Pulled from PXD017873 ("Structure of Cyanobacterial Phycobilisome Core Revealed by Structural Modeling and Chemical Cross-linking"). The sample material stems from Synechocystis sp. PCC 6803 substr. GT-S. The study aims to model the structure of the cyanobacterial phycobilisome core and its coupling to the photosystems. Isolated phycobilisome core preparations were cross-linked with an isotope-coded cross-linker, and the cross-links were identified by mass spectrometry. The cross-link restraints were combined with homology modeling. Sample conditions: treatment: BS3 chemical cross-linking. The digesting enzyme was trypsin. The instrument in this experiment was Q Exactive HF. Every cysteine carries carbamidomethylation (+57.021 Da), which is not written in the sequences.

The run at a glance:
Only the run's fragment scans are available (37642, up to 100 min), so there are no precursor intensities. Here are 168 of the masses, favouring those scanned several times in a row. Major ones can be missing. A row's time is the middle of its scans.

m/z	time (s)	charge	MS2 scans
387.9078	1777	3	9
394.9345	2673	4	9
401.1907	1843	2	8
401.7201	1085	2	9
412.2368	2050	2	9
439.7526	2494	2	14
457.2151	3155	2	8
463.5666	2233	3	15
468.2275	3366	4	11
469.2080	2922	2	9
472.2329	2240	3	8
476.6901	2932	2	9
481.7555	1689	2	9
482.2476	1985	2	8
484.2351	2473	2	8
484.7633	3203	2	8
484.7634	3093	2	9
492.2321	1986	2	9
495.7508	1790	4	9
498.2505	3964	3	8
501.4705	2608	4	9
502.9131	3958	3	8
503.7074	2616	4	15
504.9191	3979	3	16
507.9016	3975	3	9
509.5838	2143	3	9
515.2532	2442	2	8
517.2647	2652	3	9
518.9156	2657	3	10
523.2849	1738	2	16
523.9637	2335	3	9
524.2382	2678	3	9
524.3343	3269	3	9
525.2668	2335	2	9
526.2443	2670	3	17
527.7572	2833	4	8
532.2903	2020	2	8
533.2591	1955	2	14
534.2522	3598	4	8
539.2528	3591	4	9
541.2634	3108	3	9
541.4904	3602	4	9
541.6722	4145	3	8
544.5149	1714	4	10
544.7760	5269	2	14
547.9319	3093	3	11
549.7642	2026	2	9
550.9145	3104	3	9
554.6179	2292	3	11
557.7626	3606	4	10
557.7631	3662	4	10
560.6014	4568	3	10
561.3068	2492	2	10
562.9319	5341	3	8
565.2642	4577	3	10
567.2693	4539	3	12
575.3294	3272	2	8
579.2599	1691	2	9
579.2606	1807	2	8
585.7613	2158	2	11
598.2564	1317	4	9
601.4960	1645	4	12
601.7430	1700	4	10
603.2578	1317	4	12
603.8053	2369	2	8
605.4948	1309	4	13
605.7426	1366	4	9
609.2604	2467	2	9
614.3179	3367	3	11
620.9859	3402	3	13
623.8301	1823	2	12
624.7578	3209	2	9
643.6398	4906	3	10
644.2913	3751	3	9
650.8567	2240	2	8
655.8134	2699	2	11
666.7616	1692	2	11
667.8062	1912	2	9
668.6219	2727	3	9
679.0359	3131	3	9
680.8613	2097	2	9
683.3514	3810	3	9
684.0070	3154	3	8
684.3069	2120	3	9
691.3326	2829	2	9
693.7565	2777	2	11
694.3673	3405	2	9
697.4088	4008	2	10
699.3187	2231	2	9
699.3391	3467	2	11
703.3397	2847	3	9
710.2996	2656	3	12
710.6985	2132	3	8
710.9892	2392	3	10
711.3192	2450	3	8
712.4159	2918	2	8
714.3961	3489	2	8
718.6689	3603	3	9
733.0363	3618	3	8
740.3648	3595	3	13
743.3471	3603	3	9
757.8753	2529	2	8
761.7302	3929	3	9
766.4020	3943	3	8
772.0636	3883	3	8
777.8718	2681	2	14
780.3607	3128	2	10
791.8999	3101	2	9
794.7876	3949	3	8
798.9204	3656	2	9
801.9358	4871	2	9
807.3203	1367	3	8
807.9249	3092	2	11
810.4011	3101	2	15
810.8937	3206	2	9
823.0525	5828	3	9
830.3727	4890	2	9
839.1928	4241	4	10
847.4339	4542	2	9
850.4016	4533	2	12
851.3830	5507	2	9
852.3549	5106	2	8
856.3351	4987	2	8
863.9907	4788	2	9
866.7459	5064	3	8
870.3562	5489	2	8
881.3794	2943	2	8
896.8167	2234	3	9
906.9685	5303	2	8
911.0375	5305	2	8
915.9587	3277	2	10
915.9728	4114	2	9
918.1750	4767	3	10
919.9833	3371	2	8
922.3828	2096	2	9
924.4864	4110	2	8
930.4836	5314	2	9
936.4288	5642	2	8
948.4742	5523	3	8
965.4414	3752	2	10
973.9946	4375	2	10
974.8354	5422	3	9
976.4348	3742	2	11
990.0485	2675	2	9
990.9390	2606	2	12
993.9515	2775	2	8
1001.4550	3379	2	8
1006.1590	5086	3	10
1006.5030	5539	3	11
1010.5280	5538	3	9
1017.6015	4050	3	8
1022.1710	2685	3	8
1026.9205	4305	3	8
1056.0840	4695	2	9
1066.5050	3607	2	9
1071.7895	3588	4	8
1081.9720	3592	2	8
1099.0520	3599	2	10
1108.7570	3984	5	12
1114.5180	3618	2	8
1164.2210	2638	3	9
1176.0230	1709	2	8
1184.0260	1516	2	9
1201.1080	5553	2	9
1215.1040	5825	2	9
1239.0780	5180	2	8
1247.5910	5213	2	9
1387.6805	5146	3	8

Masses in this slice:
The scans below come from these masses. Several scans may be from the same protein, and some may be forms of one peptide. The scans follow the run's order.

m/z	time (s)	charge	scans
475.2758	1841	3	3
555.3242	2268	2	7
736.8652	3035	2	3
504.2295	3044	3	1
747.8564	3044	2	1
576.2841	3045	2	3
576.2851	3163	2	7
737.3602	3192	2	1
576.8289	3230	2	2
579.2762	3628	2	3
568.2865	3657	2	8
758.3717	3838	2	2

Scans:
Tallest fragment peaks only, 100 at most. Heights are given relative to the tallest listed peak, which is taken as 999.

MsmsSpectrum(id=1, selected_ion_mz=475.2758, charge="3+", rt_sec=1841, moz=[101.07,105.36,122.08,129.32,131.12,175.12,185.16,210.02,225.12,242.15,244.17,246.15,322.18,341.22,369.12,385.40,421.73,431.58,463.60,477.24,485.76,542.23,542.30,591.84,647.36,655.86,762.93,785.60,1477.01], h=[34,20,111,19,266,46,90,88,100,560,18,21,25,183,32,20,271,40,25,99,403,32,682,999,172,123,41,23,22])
Candidates: {"LQVIQGAAPGRGTR": "very strong, 99%"}
Fragment annotation:
- 591.84: y12^2
- 542.30: y11^2
- 242.15: b2
- 485.76: y10^2
- 421.73: y9^2
- 341.22: b3
- 647.36: y13-NH3^2
- 655.86: y13^2
- 225.12: b2-NH3
- 477.24: y10-NH3^2
- 175.12: y1
- 101.07: immonium Q
- 322.18: y6^2

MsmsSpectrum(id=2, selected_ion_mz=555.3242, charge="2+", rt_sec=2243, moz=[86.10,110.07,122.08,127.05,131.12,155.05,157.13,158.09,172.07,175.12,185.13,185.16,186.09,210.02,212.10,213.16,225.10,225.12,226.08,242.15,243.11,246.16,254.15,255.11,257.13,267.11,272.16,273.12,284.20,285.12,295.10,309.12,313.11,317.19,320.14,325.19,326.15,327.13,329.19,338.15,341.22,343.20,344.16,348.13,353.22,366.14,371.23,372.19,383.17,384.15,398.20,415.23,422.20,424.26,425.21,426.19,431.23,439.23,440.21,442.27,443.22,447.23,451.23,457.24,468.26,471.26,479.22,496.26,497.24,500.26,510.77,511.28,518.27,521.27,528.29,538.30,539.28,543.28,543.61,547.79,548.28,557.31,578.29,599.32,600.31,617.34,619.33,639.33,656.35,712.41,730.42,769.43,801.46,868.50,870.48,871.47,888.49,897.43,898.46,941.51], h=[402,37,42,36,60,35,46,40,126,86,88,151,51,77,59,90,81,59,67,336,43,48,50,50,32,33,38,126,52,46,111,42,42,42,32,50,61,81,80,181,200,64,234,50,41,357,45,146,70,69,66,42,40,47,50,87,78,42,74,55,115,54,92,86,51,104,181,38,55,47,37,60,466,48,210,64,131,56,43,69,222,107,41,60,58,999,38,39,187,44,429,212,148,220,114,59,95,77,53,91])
Against scan 1, the neutral mass is about 314.17 Da lighter. The peaks in common include scan 1's b2, b3 and y1.
Candidates: {"LQVIQGAAPGR": "very strong, 99%"}
Fragment annotation:
- 86.10: immonium L/I
- 242.15: b2
- 868.50: y9
- 769.43: y8
- 528.29: y6
- 341.22: b3
- 656.35: y7
- 471.26: y5
- 175.12: y1
- 329.19: y3
- 225.12: b2-NH3
- 158.09: y1-NH3
- 639.33: y7-NH3
- 257.13: int. QGA

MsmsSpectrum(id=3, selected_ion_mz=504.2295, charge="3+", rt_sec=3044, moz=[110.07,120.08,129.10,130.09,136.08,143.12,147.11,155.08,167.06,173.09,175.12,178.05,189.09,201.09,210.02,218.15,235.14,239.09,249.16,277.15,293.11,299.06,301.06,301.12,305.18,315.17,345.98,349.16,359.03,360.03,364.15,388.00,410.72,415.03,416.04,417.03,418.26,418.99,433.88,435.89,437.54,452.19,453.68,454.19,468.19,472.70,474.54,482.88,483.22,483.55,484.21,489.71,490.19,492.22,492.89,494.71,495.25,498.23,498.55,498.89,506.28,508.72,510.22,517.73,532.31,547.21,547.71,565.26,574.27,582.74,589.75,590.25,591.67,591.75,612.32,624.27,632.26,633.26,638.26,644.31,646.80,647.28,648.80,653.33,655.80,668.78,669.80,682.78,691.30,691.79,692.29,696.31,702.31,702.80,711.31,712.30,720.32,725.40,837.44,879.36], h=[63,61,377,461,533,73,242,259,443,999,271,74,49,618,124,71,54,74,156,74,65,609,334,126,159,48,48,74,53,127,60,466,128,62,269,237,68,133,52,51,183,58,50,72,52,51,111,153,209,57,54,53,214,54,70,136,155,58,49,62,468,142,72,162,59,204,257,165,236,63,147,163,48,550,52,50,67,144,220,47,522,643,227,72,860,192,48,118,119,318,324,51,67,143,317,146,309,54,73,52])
Candidates: {"AEYLVSYDNLSAK, carrying a calcium ion in place of two protons (+37.947 Da) at an undetermined site": "strong, 90%"}
Fragment annotation:
- 173.09: a2
- 655.80: y11^2
- 647.28: y11-NH3^2
- 201.09: b2
- 136.08: immonium Y
- 646.80: y11-H2O^2
- 130.09: y1-NH3
- 129.10: y1-H2O
- 711.31: y12-H2O^2
- 720.32: y12^2
- 147.11: y1
- 574.27: y10^2
- 437.54: y11^3
- 565.26: y10-H2O^2
- 517.73: y9^2
- 305.18: y3
- 508.72: y9-H2O^2
- 218.15: y2
- 418.26: y4
- 498.89: precursor-NH3^3 iso1
- 364.15: b3
- 532.31: y5
- 498.23: precursor-H2O^3
- 468.19: y8^2
- 498.55: precursor-NH3^3

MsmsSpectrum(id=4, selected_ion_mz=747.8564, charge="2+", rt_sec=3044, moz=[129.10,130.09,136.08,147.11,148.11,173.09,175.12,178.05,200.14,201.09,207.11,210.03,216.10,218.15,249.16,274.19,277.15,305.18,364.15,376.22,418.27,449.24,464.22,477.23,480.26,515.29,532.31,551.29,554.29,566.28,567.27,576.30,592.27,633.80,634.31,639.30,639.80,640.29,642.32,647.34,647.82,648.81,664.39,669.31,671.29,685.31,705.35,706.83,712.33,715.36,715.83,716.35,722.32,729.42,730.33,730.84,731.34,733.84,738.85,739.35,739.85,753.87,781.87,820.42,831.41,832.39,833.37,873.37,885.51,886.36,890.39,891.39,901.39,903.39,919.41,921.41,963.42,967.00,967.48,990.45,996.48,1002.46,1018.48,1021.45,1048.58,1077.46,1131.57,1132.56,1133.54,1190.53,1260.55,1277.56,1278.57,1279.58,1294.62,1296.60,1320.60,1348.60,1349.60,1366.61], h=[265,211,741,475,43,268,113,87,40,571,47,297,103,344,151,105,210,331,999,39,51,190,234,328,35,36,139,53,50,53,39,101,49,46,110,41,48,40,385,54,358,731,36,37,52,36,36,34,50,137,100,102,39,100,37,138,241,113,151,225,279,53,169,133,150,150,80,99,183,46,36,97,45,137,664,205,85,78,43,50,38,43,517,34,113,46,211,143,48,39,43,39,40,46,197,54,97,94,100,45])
Against scan 3, this peptide measures about 15.97 Da lighter. Recurring here: scan 3's b2, b3, y1, y2, y3, y4 and y5. Moved by the same mass, divided by the ion's charge: that scan's y10^2 to 566.28, y11^2 to 647.82, y12^2 to 712.33.
Candidates: {"AEYLVSYDNLSAK plus a sodium ion in place of a proton (+21.982 Da), site not determined": "strong, 90%"}
Fragment annotation:
- 364.15: b3
- 136.08: immonium Y
- 919.41: y8
- 201.09: b2
- 1018.48: y9
- 147.11: y1
- 647.82: y11^2
- 218.15: y2
- 305.18: y3
- 477.23: b4
- 739.85: precursor-NH3^2 iso1
- 173.09: a2
- 129.10: y1-H2O
- 739.35: precursor-NH3^2
- 1131.57: y10
- 130.09: y1-NH3
- 277.15: int. YL
- 1294.62: y11
- 449.24: a4
- 249.16: int. YL-CO
- 738.85: precursor-H2O^2
- 832.39: y7
- 532.31: y5
- 576.30: b5
- 1349.60: b12 iso1
- 1320.60: a12
- 1348.60: b12
- 963.42: b8
- 566.28: y10^2
- 418.27: y4
- 712.33: y12^2
- 639.80: y11-NH3^2 iso1
- 1279.58: b11 iso2
- 901.39: y8-H2O
- 1260.55: b11-NH3
- 639.30: y11-NH3^2
- 200.14: y2-H2O
- 1278.57: b11 iso1
- 376.22: int. YLV
- 1277.56: b11
- 1190.53: b10
- 669.31: y6
- 515.29: y5-NH3

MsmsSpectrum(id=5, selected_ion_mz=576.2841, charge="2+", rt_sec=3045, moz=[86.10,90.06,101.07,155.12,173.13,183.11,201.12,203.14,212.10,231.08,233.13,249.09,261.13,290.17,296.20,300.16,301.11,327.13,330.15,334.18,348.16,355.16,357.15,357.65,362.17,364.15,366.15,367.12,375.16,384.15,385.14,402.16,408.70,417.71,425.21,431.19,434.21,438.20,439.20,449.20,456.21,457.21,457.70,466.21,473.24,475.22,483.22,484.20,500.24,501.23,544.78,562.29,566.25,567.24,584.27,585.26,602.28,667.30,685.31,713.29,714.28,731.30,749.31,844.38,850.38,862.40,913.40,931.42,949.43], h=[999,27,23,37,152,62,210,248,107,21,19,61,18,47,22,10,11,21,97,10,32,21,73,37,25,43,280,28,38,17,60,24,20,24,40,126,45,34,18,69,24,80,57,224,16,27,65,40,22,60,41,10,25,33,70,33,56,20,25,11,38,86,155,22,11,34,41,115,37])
Candidates: {"QGDTVTM(+15.99)ISLA": "very strong, 99%"}
Fragment annotation:
- 86.10: immonium L/I
- 203.14: y2
- 201.12: int. TV
- 749.31: b7
- 173.13: int. TV-CO
- 931.42: b9-H2O
- 330.15: int. VTM(+15.99)-H2O
- 731.30: b7-H2O
- 584.27: b6-H2O
- 449.20: int. TVTM(+15.99)
- 483.22: b5-H2O
- 183.11: int. TV-H2O
- 249.09: int. TM(+15.99)
- 501.23: b5
- 385.14: b4-NH3
- 602.28: b6
- 290.17: y3
- 484.20: b5-NH3
- 949.43: b9
- 862.40: b8
- 585.26: b6-NH3
- 348.16: int. VTM(+15.99)
- 90.06: y1
- 362.17: int. TM(+15.99)I
- 685.31: b7-CH4SO
- 402.16: b4
- 101.07: a1
- 844.38: b8-H2O
- 231.08: int. TM(+15.99)-H2O
- 233.13: int. M(+15.99)I-CO
- 261.13: int. M(+15.99)I
- 384.15: b4-H2O
- 473.24: a5
- 301.11: b3

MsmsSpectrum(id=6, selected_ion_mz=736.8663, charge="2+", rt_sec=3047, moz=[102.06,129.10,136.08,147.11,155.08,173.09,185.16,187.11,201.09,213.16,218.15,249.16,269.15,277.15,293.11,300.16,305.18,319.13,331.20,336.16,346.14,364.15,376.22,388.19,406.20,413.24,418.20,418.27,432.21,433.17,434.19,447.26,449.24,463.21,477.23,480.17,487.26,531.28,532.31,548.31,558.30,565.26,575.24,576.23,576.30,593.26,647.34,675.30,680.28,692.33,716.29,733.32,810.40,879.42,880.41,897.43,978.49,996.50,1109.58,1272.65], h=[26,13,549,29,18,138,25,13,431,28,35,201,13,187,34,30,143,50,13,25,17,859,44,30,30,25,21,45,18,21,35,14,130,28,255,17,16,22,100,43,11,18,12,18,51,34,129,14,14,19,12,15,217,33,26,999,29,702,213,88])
Against scan 4, the neutral mass is about 21.98 Da lighter. The peaks in common include scan 4's b3, b4, b5, y1, y2, y3, y4 and y5. Shifted by that mass: that scan's y6 to 647.34, y7 to 810.40, y8 to 897.43, y9 to 996.50, y10 to 1109.58.
Candidates: {"AEYLVSYDNLSAK": "very strong, 99%"}
Fragment annotation:
- 897.43: y8
- 364.15: b3
- 996.50: y9
- 136.08: immonium Y
- 201.09: b2
- 477.23: b4
- 810.40: y7
- 1109.58: y10
- 249.16: int. YL-CO
- 277.15: int. YL
- 305.18: y3
- 173.09: a2
- 449.24: a4
- 647.34: y6
- 532.31: y5
- 1272.65: y11
- 576.30: b5
- 418.27: y4
- 376.22: int. YLV
- 548.31: a5
- 218.15: y2
- 293.11: int. EY
- 879.42: y8-H2O
- 388.19: int. EYL-H2O
- 406.20: int. EYL
- 978.49: y9-H2O
- 147.11: y1
- 213.16: int. LV
- 880.41: y8-NH3
- 102.06: immonium E
- 185.16: int. LV-CO
- 336.16: a3
- 346.14: b3-H2O
- 480.17: int. SYDN
- 129.10: y1-H2O
- 187.11: int. VS
- 558.30: b5-H2O

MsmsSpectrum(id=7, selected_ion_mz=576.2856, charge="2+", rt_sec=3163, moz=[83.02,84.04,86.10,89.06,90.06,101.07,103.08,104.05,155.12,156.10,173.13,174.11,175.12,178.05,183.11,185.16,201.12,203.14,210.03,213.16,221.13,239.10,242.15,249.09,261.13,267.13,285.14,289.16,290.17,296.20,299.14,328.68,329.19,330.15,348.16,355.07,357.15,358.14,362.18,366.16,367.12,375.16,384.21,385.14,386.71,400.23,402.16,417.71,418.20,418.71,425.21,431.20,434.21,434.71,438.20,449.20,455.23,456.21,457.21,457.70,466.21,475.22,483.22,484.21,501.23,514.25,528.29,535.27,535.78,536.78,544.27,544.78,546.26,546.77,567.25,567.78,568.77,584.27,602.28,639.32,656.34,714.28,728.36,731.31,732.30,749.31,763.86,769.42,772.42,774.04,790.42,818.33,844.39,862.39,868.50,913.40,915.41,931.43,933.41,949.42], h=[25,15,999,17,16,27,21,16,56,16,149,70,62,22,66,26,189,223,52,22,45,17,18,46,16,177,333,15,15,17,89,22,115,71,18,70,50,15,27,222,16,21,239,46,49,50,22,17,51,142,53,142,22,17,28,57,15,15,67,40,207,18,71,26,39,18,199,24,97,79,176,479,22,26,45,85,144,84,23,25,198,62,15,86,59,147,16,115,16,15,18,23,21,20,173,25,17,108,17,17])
Same precursor as scan 5, but 2 min later. Recurring here: scan 5's b5, b6, b7, b8, b9, y1, y2 and y3.
Candidates: {"QGDTVTM(+15.99)ISLA": "very strong, 99%"}
Fragment annotation:
- 86.10: immonium L/I
- 203.14: y2
- 749.31: b7
- 931.43: b9-H2O
- 731.31: b7-H2O
- 567.78: precursor-NH3^2
- 584.27: b6-H2O
- 330.15: int. VTM(+15.99)-H2O
- 483.22: b5-H2O
- 449.20: int. TVTM(+15.99)
- 385.14: b4-NH3
- 501.23: b5
- 101.07: a1
- 362.18: int. TM(+15.99)I
- 602.28: b6
- 402.16: b4
- 844.39: b8-H2O
- 862.39: b8
- 348.16: int. VTM(+15.99)
- 949.42: b9
- 90.06: y1
- 104.05: immonium M
- 290.17: y3
- 84.04: immonium Q-NH3

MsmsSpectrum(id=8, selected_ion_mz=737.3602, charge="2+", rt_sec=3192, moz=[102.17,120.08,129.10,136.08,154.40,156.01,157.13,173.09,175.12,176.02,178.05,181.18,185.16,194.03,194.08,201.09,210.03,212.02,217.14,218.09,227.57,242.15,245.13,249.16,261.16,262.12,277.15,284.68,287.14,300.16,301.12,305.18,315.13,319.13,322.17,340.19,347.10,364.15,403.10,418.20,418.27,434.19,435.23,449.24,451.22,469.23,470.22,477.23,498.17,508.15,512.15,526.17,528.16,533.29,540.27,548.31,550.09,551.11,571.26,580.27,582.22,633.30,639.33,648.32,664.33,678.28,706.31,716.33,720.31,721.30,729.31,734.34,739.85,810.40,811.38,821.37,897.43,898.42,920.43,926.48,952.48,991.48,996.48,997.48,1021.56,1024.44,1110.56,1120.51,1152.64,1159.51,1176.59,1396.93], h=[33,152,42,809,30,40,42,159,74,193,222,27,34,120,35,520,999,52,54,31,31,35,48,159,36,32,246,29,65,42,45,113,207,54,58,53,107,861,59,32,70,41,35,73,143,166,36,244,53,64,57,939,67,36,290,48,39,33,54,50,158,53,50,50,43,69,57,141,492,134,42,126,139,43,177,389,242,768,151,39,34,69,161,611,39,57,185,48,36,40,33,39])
Compared with scan 6, the neutral mass is about 0.99 Da heavier. Shared peaks include that scan's b2, b3, b4, y3 and y4. Shifted by that mass: that scan's y5 to 533.29, y6 to 648.32, y7 to 811.38, y8 to 898.42, y9 to 997.48.
Candidates: {"AEYLVSYDN(+0.98)LSAK": "very strong, 99%"}
Fragment annotation:
- 364.15: b3
- 136.08: immonium Y
- 898.42: y8
- 997.48: y9
- 201.09: b2
- 477.23: b4
- 1110.56: y10
- 811.38: y7
- 173.09: a2
- 305.18: y3
- 449.24: a4
- 418.27: y4
- 648.32: y6
- 129.10: y1-H2O
- 533.29: y5

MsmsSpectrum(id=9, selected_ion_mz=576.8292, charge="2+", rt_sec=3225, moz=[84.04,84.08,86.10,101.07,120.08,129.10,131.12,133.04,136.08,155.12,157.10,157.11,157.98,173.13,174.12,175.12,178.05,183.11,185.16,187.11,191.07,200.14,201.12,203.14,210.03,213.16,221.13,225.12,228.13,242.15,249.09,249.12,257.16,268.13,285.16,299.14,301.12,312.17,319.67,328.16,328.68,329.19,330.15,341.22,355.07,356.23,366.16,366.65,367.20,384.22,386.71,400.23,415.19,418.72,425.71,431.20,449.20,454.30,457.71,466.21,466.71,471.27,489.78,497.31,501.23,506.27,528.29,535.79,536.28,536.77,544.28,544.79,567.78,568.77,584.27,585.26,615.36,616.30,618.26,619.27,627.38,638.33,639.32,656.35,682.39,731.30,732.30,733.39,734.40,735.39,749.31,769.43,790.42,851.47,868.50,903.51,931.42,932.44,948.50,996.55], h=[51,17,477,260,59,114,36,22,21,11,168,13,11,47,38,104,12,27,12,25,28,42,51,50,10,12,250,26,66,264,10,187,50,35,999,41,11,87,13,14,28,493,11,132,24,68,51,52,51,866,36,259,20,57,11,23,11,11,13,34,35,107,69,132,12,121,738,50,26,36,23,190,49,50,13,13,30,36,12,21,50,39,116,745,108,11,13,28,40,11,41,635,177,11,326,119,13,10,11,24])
Against scan 2, the neutral mass is about 43.01 Da heavier. The peaks in common include that scan's y1, y3, y5, y6, y7, y8 and y9. Moved by the same mass: that scan's b2 to 285.16, b3 to 384.22.
Candidates: {"(+43.01)-LQVIQGAAPGR": "strong, 90%"}
Fragment annotation:
- 285.16: b2
- 384.22: b3
- 656.35: y7
- 528.29: y6
- 769.43: y8
- 329.19: y3
- 86.10: immonium L/I
- 868.50: y9
- 242.15: int. IQ
- 101.07: immonium Q
- 400.23: y4
- 157.10: b1
- 341.22: int. QVI
- 497.31: b4
- 903.51: b9-H2O
- 639.32: y7-NH3
- 129.10: a1
- 682.39: b6
- 471.27: y5
- 175.12: y1
- 312.17: y3-NH3
- 356.23: a3
- 228.13: int. QV
- 84.04: immonium Q-NH3
- 367.20: b3-NH3
- 257.16: a2
- 200.14: int. QV-CO
- 268.13: b2-NH3
- 328.68: y7^2
- 996.55: y10
- 328.16: int. QGAA
- 157.11: y1-H2O
- 185.16: int. VI-CO
- 213.16: int. VI
- 851.47: y9-NH3

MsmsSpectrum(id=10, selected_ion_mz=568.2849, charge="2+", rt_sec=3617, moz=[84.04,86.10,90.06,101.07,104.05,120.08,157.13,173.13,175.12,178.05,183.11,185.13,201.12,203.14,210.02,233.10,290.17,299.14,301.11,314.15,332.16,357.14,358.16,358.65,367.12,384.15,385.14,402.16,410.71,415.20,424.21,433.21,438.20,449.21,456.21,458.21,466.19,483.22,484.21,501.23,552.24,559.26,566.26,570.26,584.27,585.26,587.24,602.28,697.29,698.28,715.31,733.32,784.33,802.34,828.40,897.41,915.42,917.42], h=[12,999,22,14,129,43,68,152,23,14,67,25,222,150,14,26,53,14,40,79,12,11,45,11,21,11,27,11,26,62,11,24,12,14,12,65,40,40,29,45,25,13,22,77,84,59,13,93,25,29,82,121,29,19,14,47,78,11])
Compared with scan 5, this peptide measures about 16.00 Da lighter. Recurring here: that scan's b3, b4, b5, b6, y1, y2 and y3. Moved by the same mass: scan 5's b7 to 733.32.
Candidates: {"QGDTVTMISLA": "very strong, 99%"}
Fragment annotation:
- 86.10: immonium L/I
- 201.12: int. TV
- 173.13: int. TV-CO
- 203.14: y2
- 104.05: immonium M
- 733.32: b7
- 602.28: b6
- 584.27: b6-H2O
- 715.31: b7-H2O
- 314.15: int. VTM-H2O
- 915.42: b9-H2O
- 183.11: int. TV-H2O
- 290.17: y3
- 501.23: b5
- 301.11: b3
- 483.22: b5-H2O
- 484.21: b5-NH3
- 385.14: b4-NH3
- 233.10: int. TM
- 185.13: y2-H2O
- 433.21: int. TVTM
- 90.06: y1
- 101.07: a1
- 828.40: b8-H2O
- 84.04: immonium Q-NH3
- 332.16: int. VTM
- 384.15: b4-H2O
- 402.16: b4

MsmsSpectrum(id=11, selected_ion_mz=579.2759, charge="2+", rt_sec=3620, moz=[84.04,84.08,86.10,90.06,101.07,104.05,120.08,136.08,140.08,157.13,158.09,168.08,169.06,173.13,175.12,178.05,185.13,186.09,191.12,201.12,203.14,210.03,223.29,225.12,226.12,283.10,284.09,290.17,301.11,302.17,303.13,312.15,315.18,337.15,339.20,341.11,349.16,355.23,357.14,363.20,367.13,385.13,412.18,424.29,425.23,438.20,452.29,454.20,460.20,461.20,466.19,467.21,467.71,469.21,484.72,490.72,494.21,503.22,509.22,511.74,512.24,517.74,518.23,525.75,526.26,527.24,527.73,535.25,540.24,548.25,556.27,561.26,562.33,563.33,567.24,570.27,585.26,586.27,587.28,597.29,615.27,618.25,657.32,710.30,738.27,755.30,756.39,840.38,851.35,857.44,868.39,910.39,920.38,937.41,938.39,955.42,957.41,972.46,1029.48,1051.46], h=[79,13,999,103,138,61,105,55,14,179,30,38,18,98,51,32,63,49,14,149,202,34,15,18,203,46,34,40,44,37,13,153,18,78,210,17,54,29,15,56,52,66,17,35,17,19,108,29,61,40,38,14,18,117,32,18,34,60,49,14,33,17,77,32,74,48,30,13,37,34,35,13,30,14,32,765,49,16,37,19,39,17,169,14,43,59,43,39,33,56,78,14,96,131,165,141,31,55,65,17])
Candidates: none found

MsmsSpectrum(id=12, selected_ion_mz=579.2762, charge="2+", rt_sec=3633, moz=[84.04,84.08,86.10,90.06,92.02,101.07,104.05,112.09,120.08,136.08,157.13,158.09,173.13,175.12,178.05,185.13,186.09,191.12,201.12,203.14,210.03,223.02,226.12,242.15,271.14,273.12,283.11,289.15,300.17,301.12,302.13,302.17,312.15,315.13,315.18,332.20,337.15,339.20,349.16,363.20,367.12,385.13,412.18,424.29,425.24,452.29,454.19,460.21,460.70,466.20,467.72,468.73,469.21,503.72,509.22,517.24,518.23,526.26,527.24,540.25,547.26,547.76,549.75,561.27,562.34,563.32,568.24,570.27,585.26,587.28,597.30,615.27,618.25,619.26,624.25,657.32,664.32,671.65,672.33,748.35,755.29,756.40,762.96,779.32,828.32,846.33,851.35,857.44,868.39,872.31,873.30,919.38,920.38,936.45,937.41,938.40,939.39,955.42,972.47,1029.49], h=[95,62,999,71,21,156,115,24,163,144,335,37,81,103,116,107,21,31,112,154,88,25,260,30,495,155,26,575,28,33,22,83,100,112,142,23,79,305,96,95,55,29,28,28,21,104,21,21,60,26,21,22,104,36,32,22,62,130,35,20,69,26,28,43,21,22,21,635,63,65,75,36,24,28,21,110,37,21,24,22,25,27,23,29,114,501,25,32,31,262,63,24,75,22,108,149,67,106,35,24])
Candidates: no peptide assigned

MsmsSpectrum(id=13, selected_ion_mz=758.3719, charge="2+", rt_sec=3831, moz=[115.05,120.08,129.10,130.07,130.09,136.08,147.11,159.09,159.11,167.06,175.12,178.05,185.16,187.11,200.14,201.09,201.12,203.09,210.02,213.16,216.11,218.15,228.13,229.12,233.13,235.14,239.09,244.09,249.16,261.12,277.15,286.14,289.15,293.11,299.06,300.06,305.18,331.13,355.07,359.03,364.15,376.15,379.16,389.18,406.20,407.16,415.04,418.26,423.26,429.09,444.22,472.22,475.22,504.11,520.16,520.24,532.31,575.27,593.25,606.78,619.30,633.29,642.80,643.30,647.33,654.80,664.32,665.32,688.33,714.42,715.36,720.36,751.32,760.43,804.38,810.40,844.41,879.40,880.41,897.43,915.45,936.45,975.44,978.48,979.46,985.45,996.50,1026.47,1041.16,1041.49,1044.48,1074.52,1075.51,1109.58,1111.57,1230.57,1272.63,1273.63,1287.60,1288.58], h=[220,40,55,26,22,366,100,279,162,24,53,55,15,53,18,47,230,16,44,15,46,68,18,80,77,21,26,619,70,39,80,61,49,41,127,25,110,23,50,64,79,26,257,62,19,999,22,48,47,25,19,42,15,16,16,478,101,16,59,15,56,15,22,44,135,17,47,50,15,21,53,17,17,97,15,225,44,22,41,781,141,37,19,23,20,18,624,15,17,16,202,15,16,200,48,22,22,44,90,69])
Compared with scan 6, this peptide measures about 43.01 Da heavier. Shared peaks include that scan's y3, y4, y5, y6, y7, y8, y9 and y10. Moved by the same mass: that scan's b2 to 244.09, b3 to 407.16, b4 to 520.24.
Candidates: {"(+43.01)-AEYLVSYDNLSAK": "strong, 90%"}
Fragment annotation:
- 407.16: b3
- 897.43: y8
- 996.50: y9
- 244.09: b2
- 520.24: b4
- 136.08: immonium Y
- 379.16: a3
- 201.12: y2-NH3
- 810.40: y7
- 115.05: b1
- 1109.58: y10
- 159.11: int. VS-CO
- 647.33: y6
- 305.18: y3
- 532.31: y5
- 147.11: y1
- 277.15: int. YL
- 249.16: int. YL-CO
- 218.15: y2
- 129.10: y1-H2O
- 187.11: int. VS
- 418.26: y4
- 293.11: int. EY
- 978.48: y9-H2O
- 130.09: y1-NH3
- 406.20: int. EYL
- 200.14: y2-H2O
- 228.13: int. NL
- 185.16: int. LV-CO
- 213.16: int. LV
- 688.33: b6-H2O

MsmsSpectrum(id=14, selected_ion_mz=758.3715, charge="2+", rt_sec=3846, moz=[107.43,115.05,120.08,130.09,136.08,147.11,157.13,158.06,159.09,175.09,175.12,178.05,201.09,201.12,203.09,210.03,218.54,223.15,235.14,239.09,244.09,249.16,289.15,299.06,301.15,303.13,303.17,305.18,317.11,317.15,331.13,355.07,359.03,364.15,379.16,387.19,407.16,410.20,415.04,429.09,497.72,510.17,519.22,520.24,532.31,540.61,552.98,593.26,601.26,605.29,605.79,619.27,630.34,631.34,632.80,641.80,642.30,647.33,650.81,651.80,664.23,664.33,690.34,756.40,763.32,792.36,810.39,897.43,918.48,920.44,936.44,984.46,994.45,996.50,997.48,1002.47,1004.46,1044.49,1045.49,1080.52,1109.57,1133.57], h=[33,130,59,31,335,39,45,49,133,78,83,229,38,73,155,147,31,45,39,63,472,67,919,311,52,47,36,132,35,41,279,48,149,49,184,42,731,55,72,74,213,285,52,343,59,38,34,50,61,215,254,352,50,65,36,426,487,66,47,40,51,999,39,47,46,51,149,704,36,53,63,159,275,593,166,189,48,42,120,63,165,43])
Same precursor as scan 13 and at about the same time. The peaks in common include that scan's y1, y3, y5, y6, y7, y8, y9 and y10.
Candidates: {"(+43.01)-AEYLVSYDNLSAK": "strong, 85%", "other": "very weak, 15%"}
Fragment annotation:
- 407.16: b3
- 897.43: y8
- 996.50: y9
- 244.09: b2
- 520.24: b4
- 136.08: immonium Y
- 379.16: a3
- 1109.57: y10
- 810.39: y7
- 305.18: y3
- 115.05: b1
- 201.12: y2-NH3
- 647.33: y6
- 532.31: y5
- 147.11: y1
- 130.09: y1-NH3

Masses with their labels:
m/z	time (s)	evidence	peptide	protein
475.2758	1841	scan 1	LQVIQGAAPGRGTR	cpcC2
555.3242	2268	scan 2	LQVIQGAAPGR	cpcC2
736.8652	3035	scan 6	AEYLVSYDNLSAK	cpcC2
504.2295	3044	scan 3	AEYLVSYDNLSAK with a calcium ion in place of two protons (+37.947 Da); the site is not settled	cpcC2
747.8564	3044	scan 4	AEYLVSYDNLSAK with a sodium ion in place of a proton (+21.982 Da) (unlocalised)	cpcC2
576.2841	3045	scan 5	QGDTVTM(+15.99)ISLA	cpcC2
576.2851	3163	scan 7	QGDTVTM(+15.99)ISLA	cpcC2
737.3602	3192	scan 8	AEYLVSYDN(+0.98)LSAK	cpcC2
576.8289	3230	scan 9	(+43.01)-LQVIQGAAPGR	cpcC2
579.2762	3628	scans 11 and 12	unknown	-
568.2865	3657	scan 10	QGDTVTMISLA	cpcC2
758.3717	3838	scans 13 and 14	(+43.01)-AEYLVSYDNLSAK	cpcC2

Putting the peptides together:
- Scans 1, 2, 3, 4, 5, 6, 7, 8, 9, 10, 13 and 14: 4 peptides of Phycobilisome 32.1 kDa linker polypeptide, phycocyanin-associated, rod 2 (cpcC2, P73204). These scans cover residues 225-238, 244-256 and 263-273 of its 273 residues.